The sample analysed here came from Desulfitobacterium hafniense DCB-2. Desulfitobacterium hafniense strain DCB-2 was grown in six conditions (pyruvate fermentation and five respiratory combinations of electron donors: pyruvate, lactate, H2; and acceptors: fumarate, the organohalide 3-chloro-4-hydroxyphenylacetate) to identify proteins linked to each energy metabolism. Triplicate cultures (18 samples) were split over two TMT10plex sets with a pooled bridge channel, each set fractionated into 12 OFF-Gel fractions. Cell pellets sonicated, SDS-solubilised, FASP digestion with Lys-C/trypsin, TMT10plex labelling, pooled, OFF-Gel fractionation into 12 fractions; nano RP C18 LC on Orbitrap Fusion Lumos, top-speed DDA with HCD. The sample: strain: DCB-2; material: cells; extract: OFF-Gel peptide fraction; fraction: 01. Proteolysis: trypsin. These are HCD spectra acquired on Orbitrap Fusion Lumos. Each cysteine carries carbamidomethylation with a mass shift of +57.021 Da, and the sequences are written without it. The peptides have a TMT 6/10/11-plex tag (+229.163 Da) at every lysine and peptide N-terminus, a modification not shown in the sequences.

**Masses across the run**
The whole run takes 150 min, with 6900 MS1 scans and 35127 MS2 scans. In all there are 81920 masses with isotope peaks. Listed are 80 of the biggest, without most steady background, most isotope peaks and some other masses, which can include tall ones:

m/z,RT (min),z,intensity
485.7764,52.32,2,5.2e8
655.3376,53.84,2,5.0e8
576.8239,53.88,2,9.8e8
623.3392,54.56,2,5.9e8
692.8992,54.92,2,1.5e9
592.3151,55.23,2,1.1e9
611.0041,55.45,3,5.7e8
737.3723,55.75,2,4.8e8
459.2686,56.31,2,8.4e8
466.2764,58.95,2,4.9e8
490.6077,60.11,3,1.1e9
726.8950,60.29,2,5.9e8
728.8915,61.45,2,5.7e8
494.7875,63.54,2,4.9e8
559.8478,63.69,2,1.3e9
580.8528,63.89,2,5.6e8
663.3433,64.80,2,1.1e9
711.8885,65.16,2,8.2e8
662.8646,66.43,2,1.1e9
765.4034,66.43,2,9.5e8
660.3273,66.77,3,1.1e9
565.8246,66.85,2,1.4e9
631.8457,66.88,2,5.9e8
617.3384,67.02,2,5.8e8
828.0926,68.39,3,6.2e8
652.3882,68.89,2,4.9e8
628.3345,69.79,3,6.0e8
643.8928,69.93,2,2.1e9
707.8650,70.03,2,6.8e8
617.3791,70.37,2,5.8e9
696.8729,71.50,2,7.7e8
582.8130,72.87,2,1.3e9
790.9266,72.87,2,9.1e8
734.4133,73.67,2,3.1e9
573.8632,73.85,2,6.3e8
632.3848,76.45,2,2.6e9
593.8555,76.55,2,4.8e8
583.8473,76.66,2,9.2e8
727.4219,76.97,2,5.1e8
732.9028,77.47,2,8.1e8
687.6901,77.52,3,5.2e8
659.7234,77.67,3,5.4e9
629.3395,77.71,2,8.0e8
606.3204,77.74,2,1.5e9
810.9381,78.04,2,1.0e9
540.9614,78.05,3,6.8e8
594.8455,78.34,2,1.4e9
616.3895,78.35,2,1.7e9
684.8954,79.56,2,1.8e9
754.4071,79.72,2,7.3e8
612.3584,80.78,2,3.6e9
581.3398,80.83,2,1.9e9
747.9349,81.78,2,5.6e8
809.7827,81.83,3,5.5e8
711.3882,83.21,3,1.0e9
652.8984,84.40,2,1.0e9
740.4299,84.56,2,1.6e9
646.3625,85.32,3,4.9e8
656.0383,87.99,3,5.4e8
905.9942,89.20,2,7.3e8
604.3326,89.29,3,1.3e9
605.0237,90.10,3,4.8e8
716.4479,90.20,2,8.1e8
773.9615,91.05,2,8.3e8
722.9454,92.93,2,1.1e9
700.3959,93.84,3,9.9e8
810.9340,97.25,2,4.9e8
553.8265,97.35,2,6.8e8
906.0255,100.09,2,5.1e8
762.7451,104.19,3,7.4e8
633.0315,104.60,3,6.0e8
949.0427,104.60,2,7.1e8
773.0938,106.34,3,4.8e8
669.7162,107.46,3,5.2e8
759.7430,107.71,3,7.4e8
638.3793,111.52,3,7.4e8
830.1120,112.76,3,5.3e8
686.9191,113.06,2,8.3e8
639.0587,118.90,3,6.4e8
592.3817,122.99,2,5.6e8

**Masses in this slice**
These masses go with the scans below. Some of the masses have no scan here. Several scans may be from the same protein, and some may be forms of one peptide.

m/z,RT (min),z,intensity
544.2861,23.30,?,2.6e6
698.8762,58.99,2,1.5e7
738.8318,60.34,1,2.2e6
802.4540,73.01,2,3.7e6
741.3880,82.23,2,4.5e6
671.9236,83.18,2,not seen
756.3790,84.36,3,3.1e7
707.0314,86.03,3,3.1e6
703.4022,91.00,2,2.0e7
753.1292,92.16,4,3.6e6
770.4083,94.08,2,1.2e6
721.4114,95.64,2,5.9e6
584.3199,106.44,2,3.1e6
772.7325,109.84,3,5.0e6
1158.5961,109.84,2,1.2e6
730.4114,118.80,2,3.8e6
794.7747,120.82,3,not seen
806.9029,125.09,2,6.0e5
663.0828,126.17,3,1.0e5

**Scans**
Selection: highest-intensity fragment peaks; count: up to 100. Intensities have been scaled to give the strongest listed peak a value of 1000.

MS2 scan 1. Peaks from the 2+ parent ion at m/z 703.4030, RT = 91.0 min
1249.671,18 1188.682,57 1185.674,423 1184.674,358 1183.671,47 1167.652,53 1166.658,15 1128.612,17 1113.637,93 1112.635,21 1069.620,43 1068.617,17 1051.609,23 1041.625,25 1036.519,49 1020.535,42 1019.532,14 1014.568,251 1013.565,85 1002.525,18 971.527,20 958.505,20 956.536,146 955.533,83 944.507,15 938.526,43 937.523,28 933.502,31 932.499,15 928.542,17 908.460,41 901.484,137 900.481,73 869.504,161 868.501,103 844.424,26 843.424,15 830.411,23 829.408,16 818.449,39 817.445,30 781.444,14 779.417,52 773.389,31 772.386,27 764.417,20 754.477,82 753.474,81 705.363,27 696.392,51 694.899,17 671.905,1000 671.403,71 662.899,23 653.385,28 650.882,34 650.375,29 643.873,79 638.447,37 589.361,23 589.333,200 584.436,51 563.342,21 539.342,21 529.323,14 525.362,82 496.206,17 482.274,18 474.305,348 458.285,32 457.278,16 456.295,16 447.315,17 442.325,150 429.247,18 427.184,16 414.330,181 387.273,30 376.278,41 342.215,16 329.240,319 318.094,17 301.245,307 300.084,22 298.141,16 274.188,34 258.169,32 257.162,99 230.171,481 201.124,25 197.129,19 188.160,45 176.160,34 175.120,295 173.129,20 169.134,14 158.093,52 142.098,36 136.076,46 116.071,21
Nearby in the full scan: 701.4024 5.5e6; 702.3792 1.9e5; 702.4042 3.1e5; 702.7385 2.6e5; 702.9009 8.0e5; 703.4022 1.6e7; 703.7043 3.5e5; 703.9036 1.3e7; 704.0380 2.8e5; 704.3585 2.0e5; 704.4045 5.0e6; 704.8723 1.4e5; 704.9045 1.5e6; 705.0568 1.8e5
What it could be: {"VIM[Oxidation]IDDSIVR": "99%"}
Source protein: Amidophosphoribosyltransferase (purF, B8FP02)
Annotated peaks: 158.093 [y1-NH3] | 175.120 [y1] | 230.171 [tag ion] | 257.162 [y2-NH3] | 274.188 [y2] | 300.084 [internal DDS-H2O] | 301.245 [a1] | 318.094 [internal DDS] | 329.240 [b1] | 387.273 [y3] | 414.330 [a2] | 442.325 [b2] | 456.295 [y4-H2O] | 457.278 [y4-NH3] | 474.305 [y4] | 525.362 [b3-CH4SO] | 589.333 [y5] | 589.361 [b3] | 638.447 [b4-CH4SO] | 671.403 [prec-CH4SO^2] | 753.474 [b5-CH4SO] | 817.445 [y7] | 868.501 [b6-CH4SO] | 900.481 [y8-CH4SO] | 932.499 [b6] | 955.533 [b7-CH4SO] | 1013.565 [y9-CH4SO] | 1019.532 [b7] | 1068.617 [b8-CH4SO]

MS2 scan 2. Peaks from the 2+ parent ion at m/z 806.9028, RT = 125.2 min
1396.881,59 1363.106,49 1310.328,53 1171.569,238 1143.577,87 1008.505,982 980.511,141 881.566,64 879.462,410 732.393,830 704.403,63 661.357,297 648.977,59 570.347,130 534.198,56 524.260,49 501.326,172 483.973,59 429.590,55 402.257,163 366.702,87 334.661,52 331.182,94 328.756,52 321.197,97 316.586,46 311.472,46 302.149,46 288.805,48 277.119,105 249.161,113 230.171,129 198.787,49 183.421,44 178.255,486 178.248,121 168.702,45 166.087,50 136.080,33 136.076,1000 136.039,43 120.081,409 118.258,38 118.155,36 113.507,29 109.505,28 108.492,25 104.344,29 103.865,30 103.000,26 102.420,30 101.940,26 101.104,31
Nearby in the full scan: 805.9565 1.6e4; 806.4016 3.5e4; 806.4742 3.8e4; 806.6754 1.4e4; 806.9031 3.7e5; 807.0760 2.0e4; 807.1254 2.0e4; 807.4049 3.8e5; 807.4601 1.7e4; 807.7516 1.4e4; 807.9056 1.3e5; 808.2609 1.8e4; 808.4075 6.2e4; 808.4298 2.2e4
What it could be: {"TAVCAFEYIYF": "99%"}
Source protein: Amidophosphoribosyltransferase (purF, B8FP02)
Annotated peaks: 120.081 [imm. F] | 136.076 [imm. Y] | 166.087 [y1] | 230.171 [tag ion] | 277.119 [internal FE] | 402.257 [b2] | 501.326 [b3] | 661.357 [b4] | 704.403 [a5] | 732.393 [b5] | 879.462 [b6] | 980.511 [a7] | 1008.505 [b7] | 1143.577 [a8] | 1171.569 [b8]

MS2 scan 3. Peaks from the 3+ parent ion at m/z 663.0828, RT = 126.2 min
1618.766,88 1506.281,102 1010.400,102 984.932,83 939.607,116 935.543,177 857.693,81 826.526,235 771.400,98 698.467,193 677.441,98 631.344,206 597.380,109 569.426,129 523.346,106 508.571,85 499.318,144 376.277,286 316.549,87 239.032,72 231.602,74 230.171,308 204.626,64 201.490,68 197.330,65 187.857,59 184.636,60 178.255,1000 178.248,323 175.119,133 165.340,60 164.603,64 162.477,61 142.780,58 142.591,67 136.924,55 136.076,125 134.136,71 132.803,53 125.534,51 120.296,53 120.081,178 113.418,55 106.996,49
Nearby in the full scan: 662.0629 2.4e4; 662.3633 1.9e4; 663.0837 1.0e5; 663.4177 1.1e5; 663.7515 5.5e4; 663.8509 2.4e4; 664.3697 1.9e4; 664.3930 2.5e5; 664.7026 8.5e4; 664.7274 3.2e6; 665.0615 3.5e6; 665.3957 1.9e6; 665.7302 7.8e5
What it could be: {"LLLEQLIPVSEFK": "99%"}
Source protein: DNA primase (dnaG, B8FTY2)
Annotated peaks: 120.081 [imm. F] | 230.171 [tag ion] | 376.277 [y1] | 523.346 [y2] | 569.426 [b3] | 698.467 [b4] | 826.526 [b5] | 935.543 [y6] | 939.607 [b6]

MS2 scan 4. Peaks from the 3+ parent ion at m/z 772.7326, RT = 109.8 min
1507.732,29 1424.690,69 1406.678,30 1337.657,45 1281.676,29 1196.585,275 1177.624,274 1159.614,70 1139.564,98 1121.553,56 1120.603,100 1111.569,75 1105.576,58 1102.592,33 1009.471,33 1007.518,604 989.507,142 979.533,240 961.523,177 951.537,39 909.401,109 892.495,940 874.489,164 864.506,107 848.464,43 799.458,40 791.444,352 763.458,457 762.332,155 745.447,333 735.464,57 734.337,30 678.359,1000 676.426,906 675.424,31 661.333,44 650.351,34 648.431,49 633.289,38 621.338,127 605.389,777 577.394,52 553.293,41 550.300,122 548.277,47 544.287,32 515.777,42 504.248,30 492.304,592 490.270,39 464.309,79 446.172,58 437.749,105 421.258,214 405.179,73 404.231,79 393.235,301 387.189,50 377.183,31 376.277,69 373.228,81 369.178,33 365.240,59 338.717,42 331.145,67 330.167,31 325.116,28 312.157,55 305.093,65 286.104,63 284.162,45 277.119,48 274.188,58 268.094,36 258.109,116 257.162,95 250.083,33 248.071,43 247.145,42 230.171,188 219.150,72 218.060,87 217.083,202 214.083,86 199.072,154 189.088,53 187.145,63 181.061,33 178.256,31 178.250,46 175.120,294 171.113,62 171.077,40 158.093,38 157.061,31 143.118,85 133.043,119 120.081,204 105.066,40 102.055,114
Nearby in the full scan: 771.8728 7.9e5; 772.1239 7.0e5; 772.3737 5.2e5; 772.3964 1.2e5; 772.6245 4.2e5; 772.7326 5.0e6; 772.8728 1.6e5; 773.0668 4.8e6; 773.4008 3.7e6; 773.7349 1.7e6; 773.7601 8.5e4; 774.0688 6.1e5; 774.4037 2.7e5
What it could be: {"YVLASESCGLDTIGAEFVR": "99%"}
Source protein: Amidophosphoribosyltransferase (purF, B8FP02)
Annotated peaks: 102.055 [imm. E] | 120.081 [imm. F] | 133.043 [imm. C(cam)] | 143.118 [internal GL-CO] | 158.093 [y1-NH3] | 171.113 [internal GL] | 175.120 [y1] | 189.088 [internal SE-CO] | 199.072 [internal SE-H2O] | 217.083 [internal SE] | 218.060 [internal CG] | 219.150 [internal FV-CO] | 230.171 [tag ion] | 247.145 [internal FV] | 248.071 [internal SC] | 257.162 [y2-NH3] | 258.109 [internal GAE] | 274.188 [y2] | 277.119 [internal EF] | 305.093 [internal SCG] | 312.157 [internal LDT-H2O] | 330.167 [internal LDT] | 331.145 [internal CGL] | 365.240 [a1] | 387.189 [internal GLDT] | 393.235 [b1] | 404.231 [y3-NH3] | 405.179 [internal GAEF] | 421.258 [y3] | 446.172 [internal CGLD] | 464.309 [a2] | 492.304 [b2] | 550.300 [y4] | 577.394 [a3] | 605.389 [b3] | 621.338 [y5] | 648.431 [a4] | 661.333 [y6-NH3] | 676.426 [b4] | 678.359 [y6] | 735.464 [a5] | 745.447 [b5-H2O] | 763.458 [b5] | 791.444 [y7] | 864.506 [a6] | 874.489 [b6-H2O] | 892.495 [b6] | 951.537 [a7] | 961.523 [b7-H2O] | 979.533 [b7] | 989.507 [y9-H2O] | 1007.518 [y9] | 1102.592 [y10-H2O] | 1111.569 [a8] | 1120.603 [y10] | 1121.553 [b8-H2O] | 1139.564 [b8] | 1159.614 [y11-H2O] | 1177.624 [y11] | 1196.585 [b9] | 1337.657 [y12] | 1406.678 [b11-H2O] | 1424.690 [b11] | 1507.732 [b12-H2O]

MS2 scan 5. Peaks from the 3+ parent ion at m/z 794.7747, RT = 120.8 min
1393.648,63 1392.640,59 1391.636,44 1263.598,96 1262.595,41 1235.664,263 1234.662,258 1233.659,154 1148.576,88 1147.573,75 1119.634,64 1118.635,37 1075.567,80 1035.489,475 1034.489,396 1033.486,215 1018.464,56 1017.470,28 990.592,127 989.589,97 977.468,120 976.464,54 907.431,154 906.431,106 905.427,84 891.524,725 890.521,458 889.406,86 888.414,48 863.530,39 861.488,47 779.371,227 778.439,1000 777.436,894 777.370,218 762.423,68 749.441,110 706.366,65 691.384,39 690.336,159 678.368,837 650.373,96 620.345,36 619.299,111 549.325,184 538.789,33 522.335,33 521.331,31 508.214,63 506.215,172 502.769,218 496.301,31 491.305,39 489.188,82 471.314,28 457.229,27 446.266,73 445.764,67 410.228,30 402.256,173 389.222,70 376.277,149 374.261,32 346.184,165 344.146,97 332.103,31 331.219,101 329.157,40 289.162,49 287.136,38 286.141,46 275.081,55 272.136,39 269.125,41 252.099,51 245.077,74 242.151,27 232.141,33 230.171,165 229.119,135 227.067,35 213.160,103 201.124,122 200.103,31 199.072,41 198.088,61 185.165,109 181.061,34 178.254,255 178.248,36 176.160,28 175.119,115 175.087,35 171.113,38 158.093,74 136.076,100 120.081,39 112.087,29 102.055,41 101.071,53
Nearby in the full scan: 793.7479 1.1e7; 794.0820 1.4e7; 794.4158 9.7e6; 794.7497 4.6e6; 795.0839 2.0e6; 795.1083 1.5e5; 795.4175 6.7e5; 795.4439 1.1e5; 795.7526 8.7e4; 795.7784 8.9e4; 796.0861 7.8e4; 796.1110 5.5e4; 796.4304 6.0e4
What it could be: {"TM[Oxidation]LDLQGAYALVVAAEDK": "90%"}
Source protein: Amidophosphoribosyltransferase (purF, B8FP02)
Annotated peaks: 101.071 [imm. Q] | 102.055 [imm. E] | 136.076 [imm. Y] | 230.171 [tag ion] | 331.219 [b1] | 376.277 [y1] | 491.305 [y2] | 620.345 [y3] | 691.384 [y4] | 706.366 [b4] | 762.423 [y5] | 861.488 [y6] | 1075.567 [b8]
Looks chimeric with: TAFEVLVEDIGAQSAICGGGR, 3+, precursor 793.75. Ions: 175.119 [y1] | 232.141 [y2] | 289.162 [y3] | 346.184 [y4] | 402.256 [b2] | 506.215 [y5] | 549.325 [b3] | 619.299 [y6] | 678.368 [b4] | 690.336 [y7] | 777.370 [y8] | 777.436 [b5] | 890.521 [b6] | 905.427 [y9] | 976.464 [y10] | 989.589 [b7] | 1033.486 [y11] | 1118.635 [b8] | 1233.659 [b9]

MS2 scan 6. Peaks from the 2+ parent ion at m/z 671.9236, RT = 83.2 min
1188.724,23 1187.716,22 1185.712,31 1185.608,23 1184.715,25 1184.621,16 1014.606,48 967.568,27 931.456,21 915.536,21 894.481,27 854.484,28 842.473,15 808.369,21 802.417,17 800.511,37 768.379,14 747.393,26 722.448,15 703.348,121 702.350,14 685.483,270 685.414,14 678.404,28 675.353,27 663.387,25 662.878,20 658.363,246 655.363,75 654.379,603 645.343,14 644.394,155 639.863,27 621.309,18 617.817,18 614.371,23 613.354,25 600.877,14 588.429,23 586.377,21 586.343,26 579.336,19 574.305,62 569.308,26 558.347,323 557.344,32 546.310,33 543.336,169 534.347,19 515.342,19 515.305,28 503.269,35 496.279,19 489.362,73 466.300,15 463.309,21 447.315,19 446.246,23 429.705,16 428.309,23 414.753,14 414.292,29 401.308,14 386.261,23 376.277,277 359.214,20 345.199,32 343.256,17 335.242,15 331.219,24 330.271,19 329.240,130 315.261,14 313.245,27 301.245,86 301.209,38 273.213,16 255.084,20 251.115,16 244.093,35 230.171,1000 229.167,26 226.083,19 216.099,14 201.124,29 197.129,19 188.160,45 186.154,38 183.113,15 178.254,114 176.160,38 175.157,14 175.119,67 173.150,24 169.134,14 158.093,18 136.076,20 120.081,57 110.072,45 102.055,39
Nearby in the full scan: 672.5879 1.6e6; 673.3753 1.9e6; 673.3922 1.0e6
What it could be: no confident match

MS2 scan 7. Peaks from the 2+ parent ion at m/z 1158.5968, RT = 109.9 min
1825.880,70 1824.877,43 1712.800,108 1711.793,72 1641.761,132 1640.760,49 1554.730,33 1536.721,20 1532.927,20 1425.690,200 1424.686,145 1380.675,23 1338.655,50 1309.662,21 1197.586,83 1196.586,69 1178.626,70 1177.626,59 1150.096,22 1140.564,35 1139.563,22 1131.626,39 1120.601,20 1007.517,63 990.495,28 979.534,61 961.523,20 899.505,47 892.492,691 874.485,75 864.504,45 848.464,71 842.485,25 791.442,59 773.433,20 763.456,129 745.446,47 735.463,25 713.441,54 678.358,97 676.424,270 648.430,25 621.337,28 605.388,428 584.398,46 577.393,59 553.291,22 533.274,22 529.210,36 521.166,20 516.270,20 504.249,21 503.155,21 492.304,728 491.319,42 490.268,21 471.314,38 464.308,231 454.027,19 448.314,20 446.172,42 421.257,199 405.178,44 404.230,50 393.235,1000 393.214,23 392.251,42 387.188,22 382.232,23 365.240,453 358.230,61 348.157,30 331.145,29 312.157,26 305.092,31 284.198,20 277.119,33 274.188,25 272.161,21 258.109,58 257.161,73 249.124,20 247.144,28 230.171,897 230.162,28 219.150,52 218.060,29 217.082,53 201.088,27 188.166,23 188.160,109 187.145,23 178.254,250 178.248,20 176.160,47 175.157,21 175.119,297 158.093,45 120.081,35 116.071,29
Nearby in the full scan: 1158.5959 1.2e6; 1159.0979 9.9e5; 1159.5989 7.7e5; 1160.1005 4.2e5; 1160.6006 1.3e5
The same neutral mass as scan 4, at another charge and at about the same time. The peaks in common include that scan's y2, y3, y5, y6, y7, y9, y10 and y11.
What it could be: {"YVLASESCGLDTIGAEFVR": "99%"}
Source protein: Amidophosphoribosyltransferase (purF, B8FP02)
Annotated peaks: 120.081 [imm. F] | 158.093 [y1-NH3] | 175.119 [y1] | 201.088 [internal AE] | 217.082 [internal SE] | 218.060 [internal CG] | 219.150 [internal FV-CO] | 230.171 [tag ion] | 247.144 [internal FV] | 249.124 [internal EF-CO] | 257.161 [y2-NH3] | 258.109 [internal GAE] | 272.161 [internal LAS] | 274.188 [y2] | 277.119 [internal EF] | 284.198 [internal VLA] | 305.092 [internal SCG] | 331.145 [internal CGL] | 348.157 [internal AEF] | 365.240 [a1] | 387.188 [internal GLDT] | 393.235 [b1] | 404.230 [y3-NH3] | 405.178 [internal GAEF] | 421.257 [y3] | 446.172 [internal CGLD] | 464.308 [a2] | 492.304 [b2] | 533.274 [y4-NH3] | 577.393 [a3] | 605.388 [b3] | 621.337 [y5] | 648.430 [a4] | 676.424 [b4] | 678.358 [y6] | 735.463 [a5] | 745.446 [b5-H2O] | 763.456 [b5] | 773.433 [y7-H2O] | 791.442 [y7] | 864.504 [a6] | 874.485 [b6-H2O] | 892.492 [b6] | 961.523 [b7-H2O] | 979.534 [b7] | 990.495 [y9-NH3] | 1007.517 [y9] | 1120.601 [y10] | 1139.563 [b8] | 1177.626 [y11] | 1178.626 [y11 iso1] | 1196.586 [b9] | 1197.586 [b9 iso1] | 1309.662 [b10] | 1424.686 [b11] | 1425.690 [b11 iso1] | 1640.760 [y15] | 1711.793 [y16] | 1712.800 [y16 iso1] | 1824.877 [y17] | 1825.880 [y17 iso1]

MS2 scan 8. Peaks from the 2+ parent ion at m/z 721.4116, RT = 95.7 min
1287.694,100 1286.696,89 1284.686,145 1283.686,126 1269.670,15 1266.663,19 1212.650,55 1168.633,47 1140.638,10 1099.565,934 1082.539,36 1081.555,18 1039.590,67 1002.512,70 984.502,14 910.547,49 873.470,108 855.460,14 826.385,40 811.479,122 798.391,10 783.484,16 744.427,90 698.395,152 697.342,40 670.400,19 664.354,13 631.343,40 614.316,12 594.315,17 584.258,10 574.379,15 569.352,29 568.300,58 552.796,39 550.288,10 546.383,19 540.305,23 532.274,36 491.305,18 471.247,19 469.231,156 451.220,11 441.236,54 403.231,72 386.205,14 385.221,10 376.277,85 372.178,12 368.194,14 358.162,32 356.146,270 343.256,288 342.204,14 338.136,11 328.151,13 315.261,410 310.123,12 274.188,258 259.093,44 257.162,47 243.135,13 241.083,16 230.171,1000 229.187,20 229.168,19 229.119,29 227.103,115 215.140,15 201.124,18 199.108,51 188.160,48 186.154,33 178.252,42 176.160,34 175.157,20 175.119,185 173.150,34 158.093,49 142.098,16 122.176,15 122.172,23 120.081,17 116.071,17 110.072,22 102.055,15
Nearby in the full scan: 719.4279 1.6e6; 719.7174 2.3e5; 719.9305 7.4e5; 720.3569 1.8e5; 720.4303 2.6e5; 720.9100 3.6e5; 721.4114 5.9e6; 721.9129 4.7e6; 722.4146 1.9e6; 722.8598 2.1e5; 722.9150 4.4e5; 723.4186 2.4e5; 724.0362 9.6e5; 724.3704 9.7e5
What it could be: {"IPEEIVEEVR": "99%"}
Source protein: DNA primase (dnaG, B8FTY2)
Annotated peaks: 102.055 [imm. E] | 158.093 [y1-NH3] | 175.119 [y1] | 199.108 [internal PE-CO] | 201.124 [internal VE-CO] | 215.140 [internal EI-CO] | 227.103 [internal PE] | 229.119 [internal VE] | 230.171 [tag ion] | 241.083 [internal EE-H2O] | 243.135 [internal EI] | 257.162 [y2-NH3] | 259.093 [internal EE] | 274.188 [y2] | 315.261 [a1] | 338.136 [internal PEE-H2O] | 342.204 [internal EIV] | 343.256 [b1] | 356.146 [internal PEE] | 358.162 [internal VEE] | 372.178 [internal EEI] | 385.221 [y3-H2O] | 386.205 [y3-NH3] | 403.231 [y3] | 469.231 [internal PEEI] | 471.247 [internal EEIV] | 532.274 [y4] | 550.288 [y9^2] | 568.300 [internal PEEIV] | 569.352 [b3] | 614.316 [y5-NH3] | 631.343 [y5] | 670.400 [a4] | 697.342 [internal PEEIVE] | 698.395 [b4] | 744.427 [y6] | 783.484 [a5] | 811.479 [b5] | 855.460 [y7-H2O] | 873.470 [y7] | 910.547 [b6] | 984.502 [y8-H2O] | 1002.512 [y8] | 1039.590 [b7] | 1081.555 [y9-H2O] | 1082.539 [y9-NH3] | 1099.565 [y9] | 1140.638 [a8] | 1168.633 [b8]

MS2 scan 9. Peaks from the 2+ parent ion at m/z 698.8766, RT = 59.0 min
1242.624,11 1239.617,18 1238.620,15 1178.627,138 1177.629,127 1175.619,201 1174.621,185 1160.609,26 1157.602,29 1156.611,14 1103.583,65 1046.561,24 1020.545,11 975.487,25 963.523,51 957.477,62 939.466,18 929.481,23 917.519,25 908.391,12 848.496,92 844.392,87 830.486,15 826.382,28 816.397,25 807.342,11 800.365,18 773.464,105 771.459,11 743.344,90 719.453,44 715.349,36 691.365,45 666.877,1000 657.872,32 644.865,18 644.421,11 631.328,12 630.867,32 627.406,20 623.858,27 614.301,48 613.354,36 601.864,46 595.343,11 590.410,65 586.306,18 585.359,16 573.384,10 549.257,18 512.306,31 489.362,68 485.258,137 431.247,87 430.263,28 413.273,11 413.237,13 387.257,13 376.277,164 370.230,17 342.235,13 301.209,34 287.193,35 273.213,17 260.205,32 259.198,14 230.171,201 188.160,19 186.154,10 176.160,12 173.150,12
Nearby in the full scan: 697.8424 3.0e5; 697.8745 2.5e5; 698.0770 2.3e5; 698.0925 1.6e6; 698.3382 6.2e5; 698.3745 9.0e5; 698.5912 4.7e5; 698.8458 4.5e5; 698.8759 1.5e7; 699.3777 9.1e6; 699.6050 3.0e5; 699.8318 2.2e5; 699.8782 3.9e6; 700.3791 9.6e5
What it could be: {"GM[Oxidation]DEETIK": "90%"}
Source protein: DNA primase (dnaG, B8FTY2)
Annotated peaks: 230.171 [tag ion] | 259.198 [a1] | 287.193 [b1] | 370.230 [b2-CH4SO] | 376.277 [y1] | 485.258 [b3-CH4SO] | 489.362 [y2] | 549.257 [b3] | 573.384 [y3-NH3] | 590.410 [y3] | 614.301 [b4-CH4SO] | 666.877 [prec-CH4SO^2] | 719.453 [y4] | 743.344 [b5-CH4SO] | 807.342 [b5] | 830.486 [y5-H2O] | 844.392 [b6-CH4SO] | 848.496 [y5] | 908.391 [b6] | 957.477 [b7-CH4SO] | 963.523 [y6] | 1046.561 [y7-CH4SO]

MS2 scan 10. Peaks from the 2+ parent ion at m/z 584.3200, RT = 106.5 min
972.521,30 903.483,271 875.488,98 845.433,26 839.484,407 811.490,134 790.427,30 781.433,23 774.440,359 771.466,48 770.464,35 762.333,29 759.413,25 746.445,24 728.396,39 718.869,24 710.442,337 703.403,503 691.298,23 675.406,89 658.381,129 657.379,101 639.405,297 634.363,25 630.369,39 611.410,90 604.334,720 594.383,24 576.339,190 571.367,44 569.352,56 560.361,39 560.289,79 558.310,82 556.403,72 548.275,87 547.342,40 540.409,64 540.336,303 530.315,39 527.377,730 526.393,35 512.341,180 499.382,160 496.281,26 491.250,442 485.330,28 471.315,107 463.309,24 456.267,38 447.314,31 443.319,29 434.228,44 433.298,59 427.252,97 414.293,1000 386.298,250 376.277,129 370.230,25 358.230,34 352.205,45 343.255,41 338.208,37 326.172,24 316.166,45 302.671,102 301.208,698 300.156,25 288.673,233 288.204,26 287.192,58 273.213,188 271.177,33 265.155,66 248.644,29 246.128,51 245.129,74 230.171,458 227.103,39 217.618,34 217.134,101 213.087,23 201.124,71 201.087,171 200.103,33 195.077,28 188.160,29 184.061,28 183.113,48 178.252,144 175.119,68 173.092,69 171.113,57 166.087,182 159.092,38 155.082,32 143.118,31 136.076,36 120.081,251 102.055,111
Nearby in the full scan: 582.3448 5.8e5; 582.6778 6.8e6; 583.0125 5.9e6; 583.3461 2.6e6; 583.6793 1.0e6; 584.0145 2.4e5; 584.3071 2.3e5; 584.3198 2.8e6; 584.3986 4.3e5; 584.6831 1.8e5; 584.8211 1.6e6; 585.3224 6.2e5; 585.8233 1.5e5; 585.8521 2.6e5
What it could be: {"GM[Oxidation]GLVAEVF": "99%"}
Source protein: Amidophosphoribosyltransferase (purF, B8FP02)
Annotated peaks: 102.055 [imm. E] | 120.081 [imm. F] | 166.087 [y1] | 230.171 [tag ion] | 265.155 [y2] | 287.192 [b1] | 300.156 [internal VAE] | 370.230 [b2-CH4SO] | 427.252 [b3-CH4SO] | 434.228 [b2] | 491.250 [b3] | 540.336 [b4-CH4SO] | 576.339 [a4] | 604.334 [b4] | 639.405 [b5-CH4SO] | 675.406 [a5] | 703.403 [b5] | 710.442 [b6-CH4SO] | 746.445 [a6] | 774.440 [b6] | 839.484 [b7-CH4SO] | 875.488 [a7] | 903.483 [b7]

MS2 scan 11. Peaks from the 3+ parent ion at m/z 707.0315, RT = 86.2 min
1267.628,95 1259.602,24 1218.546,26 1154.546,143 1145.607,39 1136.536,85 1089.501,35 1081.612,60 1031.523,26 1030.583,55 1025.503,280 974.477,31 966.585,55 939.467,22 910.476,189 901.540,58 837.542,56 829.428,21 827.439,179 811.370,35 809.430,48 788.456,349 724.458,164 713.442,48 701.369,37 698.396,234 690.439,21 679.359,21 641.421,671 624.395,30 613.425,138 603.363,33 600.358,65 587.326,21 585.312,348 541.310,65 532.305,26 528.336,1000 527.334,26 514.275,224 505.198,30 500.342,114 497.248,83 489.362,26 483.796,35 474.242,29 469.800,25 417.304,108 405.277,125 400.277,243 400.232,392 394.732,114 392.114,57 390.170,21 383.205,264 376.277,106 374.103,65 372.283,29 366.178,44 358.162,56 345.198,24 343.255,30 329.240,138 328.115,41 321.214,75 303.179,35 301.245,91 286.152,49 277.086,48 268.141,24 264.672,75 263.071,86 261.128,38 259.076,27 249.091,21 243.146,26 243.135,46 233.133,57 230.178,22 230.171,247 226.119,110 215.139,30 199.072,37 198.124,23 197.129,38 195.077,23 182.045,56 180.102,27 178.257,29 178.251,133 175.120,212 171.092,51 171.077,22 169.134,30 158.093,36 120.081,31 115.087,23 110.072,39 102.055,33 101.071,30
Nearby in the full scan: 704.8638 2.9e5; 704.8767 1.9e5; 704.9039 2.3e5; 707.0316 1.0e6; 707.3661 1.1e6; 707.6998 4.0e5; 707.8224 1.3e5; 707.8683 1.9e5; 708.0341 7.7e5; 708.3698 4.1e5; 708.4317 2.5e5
What it could be: {"VAQIM[Oxidation]LEDM[Oxidation]ELANPQR": "99%"}
Source protein: DNA primase (dnaG, B8FTY2)
Annotated peaks: 101.071 [imm. Q] | 102.055 [imm. E] | 158.093 [y1-NH3] | 175.120 [y1] | 198.124 [internal PQ-CO] | 215.139 [internal LE-CO] | 226.119 [internal PQ] | 230.171 [tag ion] | 233.133 [internal IM[Oxidation]-CO] | 243.135 [internal LE] | 249.091 [internal M[Oxidation]E-CO] | 259.076 [internal M[Oxidation]E-H2O] | 261.128 [internal IM[Oxidation]] | 263.071 [internal DM[Oxidation]] | 277.086 [internal M[Oxidation]E] | 286.152 [y2-NH3] | 301.245 [a1] | 303.179 [y2] | 329.240 [b1] | 358.162 [internal LED] | 372.283 [a2] | 374.103 [internal EDM[Oxidation]-H2O] | 383.205 [y3-NH3] | 390.170 [internal M[Oxidation]LE] | 392.114 [internal EDM[Oxidation]] | 400.232 [y3] | 400.277 [b2] | 497.248 [y4-NH3] | 500.342 [a3] | 505.198 [internal M[Oxidation]LED] | 514.275 [y4] | 528.336 [b3] | 585.312 [y5] | 613.425 [a4] | 624.395 [b4-NH3] | 641.421 [b4] | 698.396 [y6] | 724.458 [b5-CH4SO] | 788.456 [b5] | 809.430 [y7-H2O] | 827.439 [y7] | 837.542 [b6-CH4SO] | 901.540 [b6] | 910.476 [y8-CH4SO] | 966.585 [b7-CH4SO] | 974.477 [y8] | 1025.503 [y9-CH4SO] | 1030.583 [b7] | 1081.612 [b8-CH4SO] | 1089.501 [y9] | 1145.607 [b8] | 1154.546 [y10-CH4SO] | 1218.546 [y10] | 1267.628 [y11-CH4SO]

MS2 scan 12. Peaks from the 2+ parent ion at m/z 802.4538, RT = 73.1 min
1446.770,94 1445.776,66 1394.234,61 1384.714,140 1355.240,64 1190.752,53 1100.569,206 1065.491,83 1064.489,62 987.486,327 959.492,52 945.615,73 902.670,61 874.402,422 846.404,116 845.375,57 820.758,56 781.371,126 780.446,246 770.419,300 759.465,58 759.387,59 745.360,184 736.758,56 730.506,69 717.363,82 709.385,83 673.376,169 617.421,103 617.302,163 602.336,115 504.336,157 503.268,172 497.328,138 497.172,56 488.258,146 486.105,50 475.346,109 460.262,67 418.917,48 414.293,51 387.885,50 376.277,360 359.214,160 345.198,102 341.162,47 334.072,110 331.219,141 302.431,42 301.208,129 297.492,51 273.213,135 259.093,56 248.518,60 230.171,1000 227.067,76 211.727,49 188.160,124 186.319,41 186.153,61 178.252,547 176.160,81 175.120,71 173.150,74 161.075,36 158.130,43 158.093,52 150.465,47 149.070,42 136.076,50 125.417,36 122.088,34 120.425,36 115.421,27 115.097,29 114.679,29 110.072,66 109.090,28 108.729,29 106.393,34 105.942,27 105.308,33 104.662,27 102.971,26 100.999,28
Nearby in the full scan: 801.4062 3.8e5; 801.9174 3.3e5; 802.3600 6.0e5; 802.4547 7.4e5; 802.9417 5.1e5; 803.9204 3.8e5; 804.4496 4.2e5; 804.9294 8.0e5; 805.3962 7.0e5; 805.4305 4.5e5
What it could be: {"EEEQELIQK": "99%"}
Source protein: Aldo/keto reductase (Dhaf_2587, B8FVA5)
Annotated peaks: 230.171 [tag ion] | 331.219 [a1] | 359.214 [b1] | 376.277 [y1] | 460.262 [a2] | 488.258 [b2] | 504.336 [y2] | 617.302 [b3] | 617.421 [y3] | 717.363 [a4] | 730.506 [y4] | 745.360 [b4] | 846.404 [a5] | 874.402 [b5] | 959.492 [a6] | 987.486 [b6] | 1100.569 [b7]

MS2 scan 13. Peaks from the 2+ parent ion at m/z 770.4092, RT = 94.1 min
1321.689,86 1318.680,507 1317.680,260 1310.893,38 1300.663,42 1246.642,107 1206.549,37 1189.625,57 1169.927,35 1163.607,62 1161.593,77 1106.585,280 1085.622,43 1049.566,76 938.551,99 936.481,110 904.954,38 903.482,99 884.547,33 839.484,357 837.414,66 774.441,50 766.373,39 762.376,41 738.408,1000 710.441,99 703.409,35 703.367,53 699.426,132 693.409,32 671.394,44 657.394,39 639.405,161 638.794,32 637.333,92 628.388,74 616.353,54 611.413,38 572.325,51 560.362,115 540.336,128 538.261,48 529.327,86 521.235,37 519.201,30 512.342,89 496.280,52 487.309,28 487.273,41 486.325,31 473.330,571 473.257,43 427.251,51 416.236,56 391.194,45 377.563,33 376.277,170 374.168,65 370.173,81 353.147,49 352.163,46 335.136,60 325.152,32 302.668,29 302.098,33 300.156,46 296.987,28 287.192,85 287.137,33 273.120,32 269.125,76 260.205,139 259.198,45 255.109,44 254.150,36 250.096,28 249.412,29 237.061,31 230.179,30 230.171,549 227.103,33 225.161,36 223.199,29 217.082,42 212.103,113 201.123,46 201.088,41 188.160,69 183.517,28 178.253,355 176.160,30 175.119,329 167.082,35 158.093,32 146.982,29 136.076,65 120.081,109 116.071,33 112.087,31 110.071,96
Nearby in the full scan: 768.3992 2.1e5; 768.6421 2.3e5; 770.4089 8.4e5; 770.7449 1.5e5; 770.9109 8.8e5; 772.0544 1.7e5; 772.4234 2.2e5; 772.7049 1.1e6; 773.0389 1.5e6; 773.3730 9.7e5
Relative to scan 10, this peptide measures about 372.18 Da heavier. The peaks in common include that scan's b1, b5, b6 and b7. Moved by the same mass: that scan's y1 to 538.261 (y4 here), y2 to 637.333 (y5 here).
What it could be: {"GM[Oxidation]GLVAEVFSER": "99%"}
Source protein: Amidophosphoribosyltransferase (purF, B8FP02)
Annotated peaks: 112.087 [imm. R-NH3] | 120.081 [imm. F] | 158.093 [y1-NH3] | 175.119 [y1] | 230.171 [tag ion] | 259.198 [a1] | 287.137 [y2-NH3] | 287.192 [b1] | 374.168 [y3-NH3] | 391.194 [y3] | 427.251 [b3-CH4SO] | 521.235 [y4-NH3] | 538.261 [y4] | 540.336 [b4-CH4SO] | 637.333 [y5] | 639.405 [b5-CH4SO] | 703.409 [b5] | 710.441 [b6-CH4SO] | 738.408 [prec-CH4SO^2] | 766.373 [y6] | 774.441 [b6] | 837.414 [y7] | 839.484 [b7-CH4SO] | 903.482 [b7] | 936.481 [y8] | 938.551 [b8-CH4SO] | 1049.566 [y9] | 1085.622 [b9-CH4SO] | 1106.585 [y10] | 1189.625 [y11-CH4SO]

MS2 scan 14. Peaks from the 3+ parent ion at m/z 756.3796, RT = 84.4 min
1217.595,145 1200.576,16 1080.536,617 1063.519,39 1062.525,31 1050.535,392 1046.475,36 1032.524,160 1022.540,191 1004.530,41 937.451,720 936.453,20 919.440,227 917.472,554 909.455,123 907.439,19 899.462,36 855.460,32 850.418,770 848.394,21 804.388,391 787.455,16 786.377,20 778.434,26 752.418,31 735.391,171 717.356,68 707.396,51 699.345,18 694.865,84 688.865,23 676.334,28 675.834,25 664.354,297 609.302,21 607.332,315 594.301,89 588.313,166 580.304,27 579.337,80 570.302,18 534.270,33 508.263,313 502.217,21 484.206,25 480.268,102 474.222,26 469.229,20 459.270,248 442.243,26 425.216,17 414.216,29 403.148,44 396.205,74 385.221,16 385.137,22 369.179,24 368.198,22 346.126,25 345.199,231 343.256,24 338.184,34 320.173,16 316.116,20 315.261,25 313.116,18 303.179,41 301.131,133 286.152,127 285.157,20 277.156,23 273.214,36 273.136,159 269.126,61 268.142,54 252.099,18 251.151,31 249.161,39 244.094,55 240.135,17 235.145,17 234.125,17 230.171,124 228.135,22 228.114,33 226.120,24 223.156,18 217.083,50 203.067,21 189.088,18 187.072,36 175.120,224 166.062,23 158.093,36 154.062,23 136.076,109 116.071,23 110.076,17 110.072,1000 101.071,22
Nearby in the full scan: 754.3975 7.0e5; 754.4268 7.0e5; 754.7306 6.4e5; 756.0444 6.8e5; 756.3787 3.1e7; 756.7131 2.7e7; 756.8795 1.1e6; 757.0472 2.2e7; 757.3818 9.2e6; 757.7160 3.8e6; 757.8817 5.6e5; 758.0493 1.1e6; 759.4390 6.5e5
What it could be: {"DYVGADSLHYLSEEGVQR": "99%"}
Source protein: Amidophosphoribosyltransferase (purF, B8FP02)
Annotated peaks: 101.071 [imm. Q] | 110.072 [imm. H] | 136.076 [imm. Y] | 158.093 [y1-NH3] | 175.120 [y1] | 187.072 [internal AD] | 189.088 [internal SE-CO] | 203.067 [internal DS] | 217.083 [internal SE] | 223.156 [internal LH-CO] | 228.135 [internal VQ] | 230.171 [tag ion] | 244.094 [internal GAD] | 249.161 [internal YL-CO] | 251.151 [internal LH] | 273.136 [internal HY-CO] | 277.156 [internal YL] | 285.157 [internal GVQ] | 286.152 [y2-NH3] | 301.131 [internal HY] | 303.179 [y2] | 316.116 [internal EEG] | 320.173 [internal SLH-H2O] | 338.184 [internal SLH] | 345.199 [b1] | 346.126 [internal SEE] | 385.221 [y3-NH3] | 403.148 [internal SEEG] | 414.216 [internal LHY] | 442.243 [y4-NH3] | 459.270 [y4] | 480.268 [a2] | 508.263 [b2] | 570.302 [y5-H2O] | 579.337 [a3] | 588.313 [y5] | 594.301 [b9^2] | 607.332 [b3] | 609.302 [y10^2] | 664.354 [b4] | 675.834 [b10^2] | 676.334 [b10^2 iso1] | 699.345 [y6-H2O] | 707.396 [a5] | 717.356 [y6] | 735.391 [b5] | 786.377 [y7-H2O] | 804.388 [y7] | 850.418 [b6] | 899.462 [y8-H2O] | 909.455 [a7] | 917.472 [y8] | 919.440 [b7-H2O] | 937.451 [b7] | 1022.540 [a8] | 1032.524 [b8-H2O] | 1050.535 [b8] | 1062.525 [y9-H2O] | 1063.519 [y9-NH3] | 1080.536 [y9] | 1200.576 [y10-NH3] | 1217.595 [y10]

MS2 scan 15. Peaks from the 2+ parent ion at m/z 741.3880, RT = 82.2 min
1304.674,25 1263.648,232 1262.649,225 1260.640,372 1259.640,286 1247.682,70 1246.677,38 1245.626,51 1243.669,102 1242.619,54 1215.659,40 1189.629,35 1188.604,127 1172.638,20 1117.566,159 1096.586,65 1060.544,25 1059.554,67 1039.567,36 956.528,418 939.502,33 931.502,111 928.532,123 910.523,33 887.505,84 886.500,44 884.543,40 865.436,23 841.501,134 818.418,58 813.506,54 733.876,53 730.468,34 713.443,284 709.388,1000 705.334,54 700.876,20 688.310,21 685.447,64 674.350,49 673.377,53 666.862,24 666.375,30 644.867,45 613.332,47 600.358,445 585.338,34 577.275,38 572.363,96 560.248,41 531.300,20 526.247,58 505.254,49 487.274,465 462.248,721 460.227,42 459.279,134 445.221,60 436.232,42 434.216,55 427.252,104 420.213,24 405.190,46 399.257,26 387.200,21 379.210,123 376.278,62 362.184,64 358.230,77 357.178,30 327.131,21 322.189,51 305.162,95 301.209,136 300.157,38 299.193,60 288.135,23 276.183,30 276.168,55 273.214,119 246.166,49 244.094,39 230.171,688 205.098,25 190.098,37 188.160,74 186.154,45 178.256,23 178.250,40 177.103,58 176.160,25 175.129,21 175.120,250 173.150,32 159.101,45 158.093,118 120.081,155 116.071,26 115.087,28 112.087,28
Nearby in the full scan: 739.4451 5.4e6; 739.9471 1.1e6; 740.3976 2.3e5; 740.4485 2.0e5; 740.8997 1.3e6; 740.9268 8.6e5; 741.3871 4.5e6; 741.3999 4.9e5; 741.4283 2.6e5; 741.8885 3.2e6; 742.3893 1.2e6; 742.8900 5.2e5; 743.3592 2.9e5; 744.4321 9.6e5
What it could be: {"AGELLQDM[Oxidation]GFR": "99%"}
Source protein: DNA primase (dnaG, B8FTY2)
Annotated peaks: 112.087 [imm. R-NH3] | 120.081 [imm. F] | 158.093 [y1-NH3] | 175.120 [y1] | 230.171 [tag ion] | 273.214 [a1] | 300.157 [internal GEL] | 301.209 [b1] | 305.162 [y2-NH3] | 322.189 [y2] | 357.178 [internal LQD] | 358.230 [b2] | 362.184 [y3-NH3] | 379.210 [y3] | 459.279 [a3] | 462.248 [y4-CH4SO] | 487.274 [b3] | 526.247 [y4] | 572.363 [a4] | 577.275 [y5-CH4SO] | 600.358 [b4] | 685.447 [a5] | 705.334 [y6-CH4SO] | 709.388 [prec-CH4SO^2] | 713.443 [b5] | 813.506 [a6] | 818.418 [y7-CH4SO] | 841.501 [b6] | 928.532 [a7] | 931.502 [y8-CH4SO] | 939.502 [b7-NH3] | 956.528 [b7] | 1039.567 [b8-CH4SO] | 1060.544 [y9-CH4SO] | 1096.586 [b9-CH4SO] | 1117.566 [y10-CH4SO]

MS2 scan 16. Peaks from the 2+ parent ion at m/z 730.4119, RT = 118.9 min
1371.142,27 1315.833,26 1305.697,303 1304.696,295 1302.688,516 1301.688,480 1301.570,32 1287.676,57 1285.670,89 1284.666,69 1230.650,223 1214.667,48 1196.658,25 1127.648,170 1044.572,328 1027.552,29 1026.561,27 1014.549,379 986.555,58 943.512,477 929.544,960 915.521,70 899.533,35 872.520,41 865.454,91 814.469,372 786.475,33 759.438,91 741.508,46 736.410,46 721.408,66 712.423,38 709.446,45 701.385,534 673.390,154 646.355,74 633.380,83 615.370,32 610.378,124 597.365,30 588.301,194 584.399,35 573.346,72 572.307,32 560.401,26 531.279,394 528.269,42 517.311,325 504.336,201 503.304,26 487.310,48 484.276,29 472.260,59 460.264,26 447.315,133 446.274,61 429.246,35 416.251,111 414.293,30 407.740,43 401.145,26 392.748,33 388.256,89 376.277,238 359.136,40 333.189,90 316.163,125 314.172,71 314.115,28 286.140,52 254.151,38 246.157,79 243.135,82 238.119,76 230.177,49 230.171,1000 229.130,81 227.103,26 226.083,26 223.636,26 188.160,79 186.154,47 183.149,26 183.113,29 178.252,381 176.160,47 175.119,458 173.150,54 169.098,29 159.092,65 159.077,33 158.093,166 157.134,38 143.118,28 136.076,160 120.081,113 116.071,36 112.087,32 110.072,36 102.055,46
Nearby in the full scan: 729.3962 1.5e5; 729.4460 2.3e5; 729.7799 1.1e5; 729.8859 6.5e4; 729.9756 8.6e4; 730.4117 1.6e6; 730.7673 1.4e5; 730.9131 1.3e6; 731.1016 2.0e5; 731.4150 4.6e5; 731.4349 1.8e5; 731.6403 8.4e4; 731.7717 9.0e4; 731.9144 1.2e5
What it could be: {"WDGLLEALSAR": "99%"}
Source protein: DNA primase (dnaG, B8FTY2)
Annotated peaks: 102.055 [imm. E] | 112.087 [imm. R-NH3] | 158.093 [y1-NH3] | 159.077 [internal SA] | 159.092 [imm. W] | 175.119 [y1] | 229.130 [y2-NH3] | 230.171 [tag ion] | 243.135 [internal LE] | 246.157 [y2] | 286.140 [internal DGL] | 314.172 [internal LEA] | 316.163 [y3-NH3] | 333.189 [y3] | 388.256 [a1] | 416.251 [b1] | 429.246 [y4-NH3] | 446.274 [y4] | 517.311 [y5] | 531.279 [b2] | 588.301 [b3] | 646.355 [y6] | 673.390 [a4] | 701.385 [b4] | 721.408 [prec-H2O^2] | 759.438 [y7] | 786.475 [a5] | 814.469 [b5] | 872.520 [y8] | 915.521 [a6] | 929.544 [y9] | 943.512 [b6] | 986.555 [a7] | 1014.549 [b7] | 1026.561 [y10-H2O] | 1027.552 [y10-NH3] | 1044.572 [y10] | 1196.658 [b9-H2O] | 1214.667 [b9]

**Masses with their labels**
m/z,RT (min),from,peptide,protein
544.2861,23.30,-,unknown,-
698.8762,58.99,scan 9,GM[Oxidation]DEETIK,dnaG
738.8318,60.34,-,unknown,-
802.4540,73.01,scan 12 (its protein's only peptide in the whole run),EEEQELIQK,Aldo/keto reductase (B8FVA5) (rests on one peptide)
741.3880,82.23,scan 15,AGELLQDM[Oxidation]GFR,dnaG
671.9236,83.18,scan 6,unknown,-
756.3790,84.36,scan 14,DYVGADSLHYLSEEGVQR,purF
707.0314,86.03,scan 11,VAQIM[Oxidation]LEDM[Oxidation]ELANPQR,dnaG
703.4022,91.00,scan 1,VIM[Oxidation]IDDSIVR,purF
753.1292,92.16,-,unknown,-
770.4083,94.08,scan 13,GM[Oxidation]GLVAEVFSER,purF
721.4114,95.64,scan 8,IPEEIVEEVR,dnaG
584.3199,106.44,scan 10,GM[Oxidation]GLVAEVF,purF
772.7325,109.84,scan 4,YVLASESCGLDTIGAEFVR,purF
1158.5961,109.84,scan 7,YVLASESCGLDTIGAEFVR,purF
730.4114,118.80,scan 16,WDGLLEALSAR,dnaG
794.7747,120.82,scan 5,TM[Oxidation]LDLQGAYALVVAAEDK,purF
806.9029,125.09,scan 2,TAVCAFEYIYF,purF
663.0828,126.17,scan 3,LLLEQLIPVSEFK,dnaG

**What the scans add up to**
- Scans 1, 2, 4, 5, 7, 10, 13 and 14: 7 peptides of Amidophosphoribosyltransferase (purF, B8FP02). These scans cover residues 59-70, 164-181, 203-221, 247-257, 355-364 and 420-437 of its 472 residues.
- Scans 3, 8, 9, 11, 15 and 16: 6 peptides of DNA primase (dnaG, B8FTY2). These scans cover residues 5-14, 148-155, 166-176, 327-337, 491-503 and 546-561 of its 614 residues.